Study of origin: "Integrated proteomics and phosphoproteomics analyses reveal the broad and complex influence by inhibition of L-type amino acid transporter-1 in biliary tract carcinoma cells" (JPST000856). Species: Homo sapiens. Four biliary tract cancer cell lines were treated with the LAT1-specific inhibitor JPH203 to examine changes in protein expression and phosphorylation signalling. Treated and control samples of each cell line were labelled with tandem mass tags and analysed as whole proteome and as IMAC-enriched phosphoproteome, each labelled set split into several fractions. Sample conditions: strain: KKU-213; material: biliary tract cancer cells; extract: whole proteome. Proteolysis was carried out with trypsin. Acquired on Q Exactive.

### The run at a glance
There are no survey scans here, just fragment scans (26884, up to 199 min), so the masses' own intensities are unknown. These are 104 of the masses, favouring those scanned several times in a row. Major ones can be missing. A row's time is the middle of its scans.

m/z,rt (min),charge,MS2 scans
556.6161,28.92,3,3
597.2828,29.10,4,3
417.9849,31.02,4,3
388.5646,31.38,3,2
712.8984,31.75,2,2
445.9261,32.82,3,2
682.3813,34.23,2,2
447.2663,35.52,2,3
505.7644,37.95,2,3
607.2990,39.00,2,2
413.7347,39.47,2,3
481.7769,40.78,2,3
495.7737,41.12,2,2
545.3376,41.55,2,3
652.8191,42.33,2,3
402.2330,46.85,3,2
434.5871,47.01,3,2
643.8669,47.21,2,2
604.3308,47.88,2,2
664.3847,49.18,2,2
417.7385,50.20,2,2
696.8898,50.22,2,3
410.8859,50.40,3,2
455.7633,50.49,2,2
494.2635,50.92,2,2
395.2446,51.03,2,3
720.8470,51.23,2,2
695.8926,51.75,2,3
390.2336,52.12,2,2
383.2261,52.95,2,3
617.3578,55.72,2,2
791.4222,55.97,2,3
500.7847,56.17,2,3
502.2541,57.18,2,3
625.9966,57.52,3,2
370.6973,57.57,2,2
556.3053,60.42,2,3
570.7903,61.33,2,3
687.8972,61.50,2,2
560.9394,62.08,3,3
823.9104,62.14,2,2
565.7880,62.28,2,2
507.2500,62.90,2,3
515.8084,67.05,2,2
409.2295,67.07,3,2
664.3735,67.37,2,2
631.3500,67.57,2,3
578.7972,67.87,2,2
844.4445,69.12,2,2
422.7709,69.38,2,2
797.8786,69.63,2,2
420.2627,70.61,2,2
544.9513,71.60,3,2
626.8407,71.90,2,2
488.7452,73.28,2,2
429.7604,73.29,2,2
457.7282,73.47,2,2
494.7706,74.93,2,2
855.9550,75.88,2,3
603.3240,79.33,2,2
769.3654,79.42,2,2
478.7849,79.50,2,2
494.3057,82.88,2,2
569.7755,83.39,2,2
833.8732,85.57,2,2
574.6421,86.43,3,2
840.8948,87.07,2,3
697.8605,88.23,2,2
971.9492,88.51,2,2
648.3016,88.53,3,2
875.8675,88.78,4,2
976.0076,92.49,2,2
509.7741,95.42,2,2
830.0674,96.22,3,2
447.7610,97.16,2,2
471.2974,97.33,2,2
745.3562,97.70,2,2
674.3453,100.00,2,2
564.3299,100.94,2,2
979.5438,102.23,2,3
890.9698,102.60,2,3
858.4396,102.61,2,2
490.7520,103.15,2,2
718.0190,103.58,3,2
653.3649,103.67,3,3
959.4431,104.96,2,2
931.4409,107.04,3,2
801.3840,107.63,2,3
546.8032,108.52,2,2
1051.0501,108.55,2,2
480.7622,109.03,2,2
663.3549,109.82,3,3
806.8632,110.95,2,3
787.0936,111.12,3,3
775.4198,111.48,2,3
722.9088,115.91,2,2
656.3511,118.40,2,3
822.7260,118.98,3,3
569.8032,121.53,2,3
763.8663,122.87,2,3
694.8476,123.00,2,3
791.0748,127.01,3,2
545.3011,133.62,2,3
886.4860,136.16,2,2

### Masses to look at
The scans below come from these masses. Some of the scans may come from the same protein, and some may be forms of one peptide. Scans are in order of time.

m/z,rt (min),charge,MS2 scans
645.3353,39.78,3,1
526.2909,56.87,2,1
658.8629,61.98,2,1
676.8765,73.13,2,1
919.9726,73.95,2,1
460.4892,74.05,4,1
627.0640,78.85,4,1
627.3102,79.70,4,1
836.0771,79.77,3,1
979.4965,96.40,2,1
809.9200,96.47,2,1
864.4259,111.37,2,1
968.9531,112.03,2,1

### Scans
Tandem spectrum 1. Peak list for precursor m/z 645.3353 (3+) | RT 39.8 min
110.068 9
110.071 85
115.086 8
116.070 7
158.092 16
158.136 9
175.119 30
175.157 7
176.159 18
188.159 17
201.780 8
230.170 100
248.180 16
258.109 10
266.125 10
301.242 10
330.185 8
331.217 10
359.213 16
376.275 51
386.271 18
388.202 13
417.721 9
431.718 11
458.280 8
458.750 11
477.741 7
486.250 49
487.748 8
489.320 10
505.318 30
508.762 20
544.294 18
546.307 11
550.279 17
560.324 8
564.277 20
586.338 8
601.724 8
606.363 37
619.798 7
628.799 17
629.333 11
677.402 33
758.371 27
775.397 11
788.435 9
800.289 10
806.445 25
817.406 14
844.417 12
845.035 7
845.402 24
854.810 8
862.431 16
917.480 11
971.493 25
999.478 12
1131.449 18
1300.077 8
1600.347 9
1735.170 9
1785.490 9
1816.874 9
Assignment: [TMT6plex]-RMEESHQEATEK[TMT6plex] at M+1
Confidence: 99%
Protein: Non-structural maintenance of chromosomes element 4 homolog A (NSMCE4A, Q9NXX6)
Assignments: 110.071 -> immonium H, 230.170 -> intact tag, 258.109 -> int(QE), 266.125 -> int(HQ), 376.275 -> y1, 386.271 -> b1, 388.202 -> b4^2, 431.718 -> b5^2, 458.750 -> y6-H2O^2, 489.320 -> a2, 505.318 -> y2, 564.277 -> b7^2, 606.363 -> y3, 619.798 -> b8-H2O^2, 628.799 -> b8^2, 629.333 -> b3-NH3, 677.402 -> y4, 758.371 -> b4-NH3, 775.397 -> b4, 788.435 -> y5-H2O, 806.445 -> y5, 844.417 -> b5-H2O, 845.402 -> b5-NH3, 862.431 -> b5, 917.480 -> y6-NH3

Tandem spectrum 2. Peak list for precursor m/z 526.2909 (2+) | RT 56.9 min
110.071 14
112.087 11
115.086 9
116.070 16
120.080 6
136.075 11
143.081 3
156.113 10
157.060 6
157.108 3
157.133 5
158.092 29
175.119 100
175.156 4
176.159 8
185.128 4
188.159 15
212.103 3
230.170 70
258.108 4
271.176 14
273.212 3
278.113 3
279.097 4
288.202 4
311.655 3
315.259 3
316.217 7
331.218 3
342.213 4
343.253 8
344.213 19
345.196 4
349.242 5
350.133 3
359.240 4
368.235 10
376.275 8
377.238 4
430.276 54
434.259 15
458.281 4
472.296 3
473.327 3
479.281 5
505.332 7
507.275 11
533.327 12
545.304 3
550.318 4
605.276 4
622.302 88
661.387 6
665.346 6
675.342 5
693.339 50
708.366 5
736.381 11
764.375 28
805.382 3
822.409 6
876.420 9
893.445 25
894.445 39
Assignment: [TMT6plex]-NYDAALR
Confidence: 99%
Protein: U3 small nucleolar RNA-associated protein 4 homolog (UTP4, Q969X6)
Assignments: 112.087 -> immonium R-NH3, 115.086 -> int(AA-CO), 136.075 -> immonium Y, 143.081 -> int(AA), 157.108 -> y1-H2O, 157.133 -> int(AL-CO), 158.092 -> y1-NH3, 175.119 -> y1, 185.128 -> int(AL), 230.170 -> intact tag, 258.108 -> int(DAA), 271.176 -> y2-NH3, 279.097 -> int(YD), 288.202 -> y2, 316.217 -> a1, 342.213 -> y3-NH3, 344.213 -> b1, 350.133 -> int(YDA), 359.240 -> y3, 430.276 -> y4, 479.281 -> a2, 507.275 -> b2, 545.304 -> y5, 605.276 -> b3-NH3, 622.302 -> b3, 665.346 -> a4, 693.339 -> b4, 708.366 -> y6, 736.381 -> a5, 764.375 -> b5

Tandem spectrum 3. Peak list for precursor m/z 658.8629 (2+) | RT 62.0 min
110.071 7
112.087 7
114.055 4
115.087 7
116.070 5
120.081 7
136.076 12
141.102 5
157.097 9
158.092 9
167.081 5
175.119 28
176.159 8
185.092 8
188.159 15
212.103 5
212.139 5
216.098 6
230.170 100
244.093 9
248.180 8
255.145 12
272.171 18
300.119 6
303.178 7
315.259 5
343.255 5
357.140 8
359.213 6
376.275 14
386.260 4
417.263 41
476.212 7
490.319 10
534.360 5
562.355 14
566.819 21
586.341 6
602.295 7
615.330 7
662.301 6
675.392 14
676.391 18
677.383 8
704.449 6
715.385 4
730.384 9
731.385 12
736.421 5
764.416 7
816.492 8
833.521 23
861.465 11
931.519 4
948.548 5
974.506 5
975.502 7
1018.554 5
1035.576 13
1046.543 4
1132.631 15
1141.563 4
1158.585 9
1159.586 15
Assignment: [Acetyl]-AAPSDGFK[TMT6plex]PR
Confidence: 90%
Protein: Ribosomal RNA small subunit methyltransferase NEP1 (EMG1, Q92979)
Assignments: 112.087 -> immonium R-NH3, 114.055 -> b1, 120.081 -> immonium F, 157.097 -> a2, 158.092 -> y1-NH3, 167.081 -> b2-H2O, 175.119 -> y1, 185.092 -> b2, 230.170 -> intact tag, 255.145 -> y2-NH3, 272.171 -> y2, 300.119 -> int(PSD), 357.140 -> int(PSDG), 417.263 -> y5^2, 562.355 -> int(GFK[TMT6plex]), 566.819 -> y8^2, 677.383 -> int(DGFK[TMT6plex]), 816.492 -> y5-NH3, 833.521 -> y5, 861.465 -> int(PSDGFK[TMT6plex]), 931.519 -> y6-NH3, 948.548 -> y6, 1018.554 -> y7-NH3, 1035.576 -> y7, 1132.631 -> y8

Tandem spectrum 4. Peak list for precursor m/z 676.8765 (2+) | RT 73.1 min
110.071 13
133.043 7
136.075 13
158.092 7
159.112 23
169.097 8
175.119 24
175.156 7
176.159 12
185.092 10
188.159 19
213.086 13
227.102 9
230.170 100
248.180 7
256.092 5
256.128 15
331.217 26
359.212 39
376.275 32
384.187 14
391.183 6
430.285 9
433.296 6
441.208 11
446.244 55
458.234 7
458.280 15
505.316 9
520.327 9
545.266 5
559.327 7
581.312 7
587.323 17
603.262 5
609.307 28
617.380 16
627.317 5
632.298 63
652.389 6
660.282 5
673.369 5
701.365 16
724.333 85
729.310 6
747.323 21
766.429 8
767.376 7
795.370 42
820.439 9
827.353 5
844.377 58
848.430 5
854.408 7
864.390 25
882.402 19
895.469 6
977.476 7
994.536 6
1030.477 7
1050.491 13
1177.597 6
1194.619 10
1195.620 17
Assignment: [TMT6plex]-EVENFEK[TMT6plex]
Confidence: 99%
Protein: LINE-1 retrotransposable element ORF1 protein (L1RE1, Q9UN81) (or a close relative)
Assignments: 230.170 -> intact tag, 331.217 -> a1, 359.212 -> b1, 376.275 -> y1, 430.285 -> a2, 458.280 -> b2, 505.316 -> y2, 559.327 -> a3, 587.323 -> b3, 652.389 -> y3, 673.369 -> a4, 701.365 -> b4, 766.429 -> y4, 820.439 -> a5, 848.430 -> b5, 895.469 -> y5, 977.476 -> b6, 994.536 -> y6

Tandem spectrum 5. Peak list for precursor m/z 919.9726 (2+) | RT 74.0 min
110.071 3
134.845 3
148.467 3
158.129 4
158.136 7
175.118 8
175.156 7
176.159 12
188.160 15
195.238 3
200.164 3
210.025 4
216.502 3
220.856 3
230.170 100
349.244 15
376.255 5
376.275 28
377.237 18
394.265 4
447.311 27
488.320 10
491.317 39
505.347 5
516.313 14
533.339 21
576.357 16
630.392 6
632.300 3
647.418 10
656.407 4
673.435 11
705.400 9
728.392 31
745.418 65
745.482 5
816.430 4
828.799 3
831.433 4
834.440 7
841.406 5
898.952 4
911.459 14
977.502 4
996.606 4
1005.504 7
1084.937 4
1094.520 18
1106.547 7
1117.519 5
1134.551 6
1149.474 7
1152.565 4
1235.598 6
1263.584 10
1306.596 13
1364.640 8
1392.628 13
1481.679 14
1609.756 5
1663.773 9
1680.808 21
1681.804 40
Assignment: [TMT6plex]-FRPDMEEEEAK[TMT6plex]
Confidence: 99%
Protein: Proteasome subunit beta type-7 (PSMB7, Q99436)
Assignments: 230.170 -> intact tag, 349.244 -> a1, 376.275 -> y1, 377.237 -> b1, 447.311 -> y2, 505.347 -> a2, 516.313 -> b2-NH3, 533.339 -> b2, 576.357 -> y3, 630.392 -> b3, 632.300 -> b8^2, 705.400 -> y4, 728.392 -> b4-NH3, 745.418 -> b4, 816.430 -> y5-H2O, 834.440 -> y5, 911.459 -> prec-NH3^2, 977.502 -> a6, 1005.504 -> b6, 1094.520 -> y7, 1106.547 -> a7, 1117.519 -> b7-NH3, 1134.551 -> b7, 1235.598 -> a8, 1263.584 -> b8, 1306.596 -> y9, 1364.640 -> a9, 1392.628 -> b9

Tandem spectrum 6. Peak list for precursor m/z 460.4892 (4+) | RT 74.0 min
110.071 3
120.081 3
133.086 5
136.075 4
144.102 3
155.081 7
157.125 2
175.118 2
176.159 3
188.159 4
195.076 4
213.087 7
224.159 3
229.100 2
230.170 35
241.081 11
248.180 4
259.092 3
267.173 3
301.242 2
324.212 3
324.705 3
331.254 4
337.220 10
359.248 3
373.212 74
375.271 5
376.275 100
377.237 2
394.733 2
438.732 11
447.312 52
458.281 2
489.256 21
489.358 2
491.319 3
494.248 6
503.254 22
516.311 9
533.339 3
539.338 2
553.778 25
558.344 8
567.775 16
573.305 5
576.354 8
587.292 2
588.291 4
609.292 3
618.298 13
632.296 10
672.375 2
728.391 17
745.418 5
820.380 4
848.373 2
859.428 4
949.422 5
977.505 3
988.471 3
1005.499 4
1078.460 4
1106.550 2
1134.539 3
The same neutral mass as scan 5, at another charge and at about the same time. Recurring here: that scan's b2, b4, b6, b7, b8^2, y1, y2 and y3.
Assignment: [TMT6plex]-FRPDMEEEEAK[TMT6plex]
Confidence: 99%
Protein: Proteasome subunit beta type-7 (PSMB7, Q99436)
Assignments: 120.081 -> immonium F, 213.087 -> int(PD), 224.159 -> y2^2, 230.170 -> intact tag, 241.081 -> int(EE-H2O), 259.092 -> int(EE), 267.173 -> b2^2, 359.248 -> y1-NH3, 373.212 -> b4^2, 376.275 -> y1, 377.237 -> b1, 438.732 -> b5^2, 447.312 -> y2, 494.248 -> b6-H2O^2, 503.254 -> b6^2, 516.311 -> b2-NH3, 533.339 -> b2, 558.344 -> y3-H2O, 567.775 -> b7^2, 576.354 -> y3, 632.296 -> b8^2, 728.391 -> b4-NH3, 745.418 -> b4, 859.428 -> b5-NH3, 977.505 -> a6, 988.471 -> b6-NH3, 1005.499 -> b6, 1106.550 -> a7, 1134.539 -> b7

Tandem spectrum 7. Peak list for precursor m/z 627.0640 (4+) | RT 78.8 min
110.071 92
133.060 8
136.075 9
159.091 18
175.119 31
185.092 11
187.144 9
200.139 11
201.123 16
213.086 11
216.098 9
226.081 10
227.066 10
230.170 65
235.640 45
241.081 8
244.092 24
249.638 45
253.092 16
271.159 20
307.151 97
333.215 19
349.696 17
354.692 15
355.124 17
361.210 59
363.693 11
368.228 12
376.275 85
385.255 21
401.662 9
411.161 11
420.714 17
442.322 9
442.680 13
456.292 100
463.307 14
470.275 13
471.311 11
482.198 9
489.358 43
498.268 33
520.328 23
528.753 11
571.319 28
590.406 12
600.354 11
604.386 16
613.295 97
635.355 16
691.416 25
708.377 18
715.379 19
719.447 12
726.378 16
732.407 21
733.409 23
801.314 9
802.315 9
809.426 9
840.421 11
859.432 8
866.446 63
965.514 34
Assignment: [TMT6plex]-MHDLNTDQENLVGTHDAPIR
Confidence: 99%
Protein: Mitotic checkpoint protein BUB3 (BUB3, O43684)
Assignments: 110.071 -> immonium H, 175.119 -> y1, 216.098 -> int(NT), 230.170 -> intact tag, 244.092 -> int(DQ), 249.638 -> b2^2, 253.092 -> int(HD), 307.151 -> b3^2, 333.215 -> a1, 354.692 -> y6^2, 361.210 -> b1, 363.693 -> b4^2, 368.228 -> y3-NH3, 385.255 -> y3, 411.161 -> int(GTHD), 420.714 -> b5^2, 456.292 -> y4, 470.275 -> a2, 498.268 -> b2, 528.753 -> b7^2, 571.319 -> y5, 613.295 -> b3, 708.377 -> y6, 726.378 -> b4, 809.426 -> y7, 840.421 -> b5, 866.446 -> y8, 965.514 -> y9

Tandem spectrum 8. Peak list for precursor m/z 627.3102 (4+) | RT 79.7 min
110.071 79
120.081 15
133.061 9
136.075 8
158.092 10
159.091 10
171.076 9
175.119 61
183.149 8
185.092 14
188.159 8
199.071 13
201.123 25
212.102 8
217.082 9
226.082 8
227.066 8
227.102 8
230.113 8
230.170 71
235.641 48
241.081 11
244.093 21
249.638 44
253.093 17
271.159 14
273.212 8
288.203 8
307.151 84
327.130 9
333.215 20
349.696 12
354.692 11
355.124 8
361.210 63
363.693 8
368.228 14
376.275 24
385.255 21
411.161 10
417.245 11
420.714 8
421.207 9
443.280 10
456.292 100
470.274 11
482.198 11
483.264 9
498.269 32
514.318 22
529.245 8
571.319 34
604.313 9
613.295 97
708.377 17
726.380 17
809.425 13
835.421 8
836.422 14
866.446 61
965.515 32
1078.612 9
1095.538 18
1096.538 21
Compared with scan 7, this peptide measures about 0.98 Da heavier. The peaks in common include that scan's y3, y4, y5, y6, y6^2, y7, y8 and y9. Moved by the same mass, divided by the ion's charge: that scan's b5^2 to 421.207, b7^2 to 529.245.
Assignment: [TMT6plex]-MHDLN[Deamidated]TDQENLVGTHDAPIR
Confidence: 75%
Close rivals: [TMT6plex]-MHDLNTDQEN[Deamidated]LVGTHDAPIR (15%)
The site of the modification is ambiguous.
Protein: Mitotic checkpoint protein BUB3 (BUB3, O43684)
Assignments under the best match: 110.071 -> immonium H, 158.092 -> y1-NH3, 175.119 -> y1, 199.071 -> int(N[Deamidated]T-H2O), 217.082 -> int(N[Deamidated]T), 230.170 -> intact tag, 244.093 -> int(DQ), 249.638 -> b2^2, 253.093 -> int(HD), 288.203 -> y2, 307.151 -> b3^2, 333.215 -> a1, 354.692 -> y6^2, 361.210 -> b1, 363.693 -> b4^2, 368.228 -> y3-NH3, 385.255 -> y3, 411.161 -> int(GTHD), 421.207 -> b5^2, 456.292 -> y4, 470.274 -> a2, 483.264 -> y9^2, 498.269 -> b2, 529.245 -> b7^2, 571.319 -> y5, 613.295 -> b3, 708.377 -> y6, 726.380 -> b4, 809.425 -> y7, 866.446 -> y8, 965.515 -> y9

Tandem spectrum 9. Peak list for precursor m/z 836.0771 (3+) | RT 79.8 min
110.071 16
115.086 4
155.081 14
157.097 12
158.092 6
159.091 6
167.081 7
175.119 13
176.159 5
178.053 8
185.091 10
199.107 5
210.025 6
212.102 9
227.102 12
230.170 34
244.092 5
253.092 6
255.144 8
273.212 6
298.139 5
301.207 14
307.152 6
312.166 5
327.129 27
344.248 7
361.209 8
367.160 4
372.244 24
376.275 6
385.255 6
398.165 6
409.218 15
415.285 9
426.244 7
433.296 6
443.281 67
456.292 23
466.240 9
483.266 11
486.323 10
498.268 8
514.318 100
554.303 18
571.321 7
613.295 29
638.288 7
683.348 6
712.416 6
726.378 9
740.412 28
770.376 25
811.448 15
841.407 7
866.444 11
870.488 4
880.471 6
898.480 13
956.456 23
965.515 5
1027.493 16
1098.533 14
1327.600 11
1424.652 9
Relative to scan 7, this peptide measures about 0.98 Da heavier. The peaks in common include that scan's b3^2, b4, y1, y3, y4, y5, y8 and y9. Shifted by that mass: that scan's b5 to 841.407.
Assignment: [TMT6plex]-MHDLN[Deamidated]TDQENLVGTHDAPIR
Confidence: 95%
Protein: Mitotic checkpoint protein BUB3 (BUB3, O43684)
Assignments: 110.071 -> immonium H, 158.092 -> y1-NH3, 175.119 -> y1, 230.170 -> intact tag, 307.152 -> b3^2, 361.209 -> b1, 385.255 -> y3, 456.292 -> y4, 483.266 -> y9^2, 498.268 -> b2, 571.321 -> y5, 613.295 -> b3, 726.378 -> b4, 841.407 -> b5, 866.444 -> y8, 965.515 -> y9

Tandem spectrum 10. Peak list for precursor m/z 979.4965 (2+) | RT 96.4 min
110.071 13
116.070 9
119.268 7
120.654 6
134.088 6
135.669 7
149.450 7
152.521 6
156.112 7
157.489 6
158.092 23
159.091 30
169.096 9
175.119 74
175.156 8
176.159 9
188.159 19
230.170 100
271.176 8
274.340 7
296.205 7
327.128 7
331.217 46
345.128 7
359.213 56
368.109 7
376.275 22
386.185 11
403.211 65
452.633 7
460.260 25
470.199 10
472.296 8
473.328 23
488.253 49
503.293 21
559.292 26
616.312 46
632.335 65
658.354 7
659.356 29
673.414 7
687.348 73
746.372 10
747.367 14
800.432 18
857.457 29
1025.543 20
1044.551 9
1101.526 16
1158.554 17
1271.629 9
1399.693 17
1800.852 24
Assignment: [TMT6plex]-EEAGALGPAWDESQLR
Confidence: 99%
Protein: Hypoxia-inducible factor 1-alpha inhibitor (HIF1AN, Q9NWT6)
Assignments: 158.092 -> y1-NH3, 159.091 -> immonium W, 169.096 -> int(PA), 175.119 -> y1, 230.170 -> intact tag, 271.176 -> y2-NH3, 331.217 -> a1, 359.213 -> b1, 460.260 -> a2, 470.199 -> int(PAWD), 488.253 -> b2, 503.293 -> y4, 559.292 -> b3, 616.312 -> b4, 632.335 -> y5, 659.356 -> a5, 687.348 -> b5, 747.367 -> y6, 800.432 -> b6, 857.457 -> b7, 1025.543 -> b9, 1101.526 -> y9, 1158.554 -> y10, 1271.629 -> y11, 1399.693 -> y13

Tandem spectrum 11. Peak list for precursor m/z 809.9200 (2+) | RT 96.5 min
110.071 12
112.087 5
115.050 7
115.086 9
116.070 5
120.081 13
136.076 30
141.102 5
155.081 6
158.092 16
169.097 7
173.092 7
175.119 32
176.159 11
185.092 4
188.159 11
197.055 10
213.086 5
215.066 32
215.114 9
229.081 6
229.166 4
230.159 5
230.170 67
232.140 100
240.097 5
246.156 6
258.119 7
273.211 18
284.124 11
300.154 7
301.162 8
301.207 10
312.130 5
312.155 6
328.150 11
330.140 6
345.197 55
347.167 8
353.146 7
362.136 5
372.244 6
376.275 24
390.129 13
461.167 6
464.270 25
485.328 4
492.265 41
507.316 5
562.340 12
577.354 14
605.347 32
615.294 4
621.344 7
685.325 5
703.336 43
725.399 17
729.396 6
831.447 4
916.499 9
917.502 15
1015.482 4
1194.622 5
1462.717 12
Assignment: [TMT6plex]-DFLPVDPATSN[Deamidated]GR
Confidence: 99%
Protein: Receptor-type tyrosine-protein phosphatase F (PTPRF, P10586)
Assignments: 112.087 -> immonium R-NH3, 120.081 -> immonium F, 141.102 -> int(PA-CO), 155.081 -> int(AT-H2O), 158.092 -> y1-NH3, 169.097 -> int(PA), 173.092 -> int(AT), 175.119 -> y1, 185.092 -> int(DP-CO), 213.086 -> int(DP), 215.114 -> y2-NH3, 230.170 -> intact tag, 232.140 -> y2, 284.124 -> int(DPA), 312.155 -> int(PVD), 330.140 -> y3-NH3, 345.197 -> b1, 347.167 -> y3, 464.270 -> a2, 492.265 -> b2, 577.354 -> a3, 605.347 -> b3, 685.325 -> y7-H2O, 703.336 -> y7, 916.499 -> b6

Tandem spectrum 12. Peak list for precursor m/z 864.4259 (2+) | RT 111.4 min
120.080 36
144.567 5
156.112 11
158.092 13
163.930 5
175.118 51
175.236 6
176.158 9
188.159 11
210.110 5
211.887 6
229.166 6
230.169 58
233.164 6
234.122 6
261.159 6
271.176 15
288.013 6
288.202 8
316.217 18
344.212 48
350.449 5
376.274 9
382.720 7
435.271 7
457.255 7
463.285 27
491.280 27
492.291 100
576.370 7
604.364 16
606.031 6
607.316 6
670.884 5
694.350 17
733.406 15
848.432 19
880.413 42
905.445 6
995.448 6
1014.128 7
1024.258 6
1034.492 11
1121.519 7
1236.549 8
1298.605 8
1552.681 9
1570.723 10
Assignment: [TMT6plex]-NFLEDGESDGFLR
Confidence: 99%
Protein: Transmembrane protein 59 (TMEM59, Q9BXS4)
Assignments: 120.080 -> immonium F, 158.092 -> y1-NH3, 175.118 -> y1, 230.169 -> intact tag, 233.164 -> int(FL-CO), 261.159 -> int(FL), 271.176 -> y2-NH3, 288.202 -> y2, 316.217 -> a1, 344.212 -> b1, 435.271 -> y3, 463.285 -> a2, 491.280 -> b2, 492.291 -> y4, 576.370 -> a3, 604.364 -> b3, 607.316 -> y5, 694.350 -> y6, 733.406 -> b4, 848.432 -> b5, 880.413 -> y8, 905.445 -> b6, 995.448 -> y9, 1034.492 -> b7, 1121.519 -> b8, 1236.549 -> b9

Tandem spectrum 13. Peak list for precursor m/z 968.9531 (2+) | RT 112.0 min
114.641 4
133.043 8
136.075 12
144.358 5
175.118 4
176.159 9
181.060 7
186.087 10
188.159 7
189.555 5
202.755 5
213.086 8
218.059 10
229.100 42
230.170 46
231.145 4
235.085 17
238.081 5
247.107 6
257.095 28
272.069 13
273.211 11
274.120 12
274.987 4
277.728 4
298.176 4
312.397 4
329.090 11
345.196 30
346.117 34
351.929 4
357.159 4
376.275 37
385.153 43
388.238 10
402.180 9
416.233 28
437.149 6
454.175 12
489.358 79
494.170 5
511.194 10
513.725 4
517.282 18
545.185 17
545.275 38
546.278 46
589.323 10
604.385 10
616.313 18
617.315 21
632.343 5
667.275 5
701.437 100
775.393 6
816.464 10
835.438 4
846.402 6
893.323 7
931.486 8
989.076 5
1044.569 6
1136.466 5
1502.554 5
Assignment: not identified

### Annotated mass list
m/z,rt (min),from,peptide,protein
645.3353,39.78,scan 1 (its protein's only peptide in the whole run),[TMT6plex]-RMEESHQEATEK[TMT6plex] at M+1,NSMCE4A (rests on one peptide)
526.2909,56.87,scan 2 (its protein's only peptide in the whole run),[TMT6plex]-NYDAALR,UTP4 (rests on one peptide)
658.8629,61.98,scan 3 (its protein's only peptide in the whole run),[Acetyl]-AAPSDGFK[TMT6plex]PR,EMG1 (rests on one peptide)
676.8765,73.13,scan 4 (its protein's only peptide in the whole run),[TMT6plex]-EVENFEK[TMT6plex],L1RE1 (or a close relative) (rests on one peptide)
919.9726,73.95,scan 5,[TMT6plex]-FRPDMEEEEAK[TMT6plex],PSMB7
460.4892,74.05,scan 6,[TMT6plex]-FRPDMEEEEAK[TMT6plex],PSMB7
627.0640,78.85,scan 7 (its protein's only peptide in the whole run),[TMT6plex]-MHDLNTDQENLVGTHDAPIR,BUB3 (rests on one peptide)
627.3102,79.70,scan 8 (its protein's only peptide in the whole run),[TMT6plex]-MHDLN[Deamidated]TDQENLVGTHDAPIR (site uncertain),BUB3 (rests on one peptide)
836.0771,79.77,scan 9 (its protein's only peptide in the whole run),[TMT6plex]-MHDLN[Deamidated]TDQENLVGTHDAPIR,BUB3 (rests on one peptide)
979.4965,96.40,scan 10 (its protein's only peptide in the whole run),[TMT6plex]-EEAGALGPAWDESQLR,HIF1AN (rests on one peptide)
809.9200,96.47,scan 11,[TMT6plex]-DFLPVDPATSN[Deamidated]GR,PTPRF
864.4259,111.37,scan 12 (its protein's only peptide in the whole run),[TMT6plex]-NFLEDGESDGFLR,TMEM59 (rests on one peptide)
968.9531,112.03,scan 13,unlabelled,-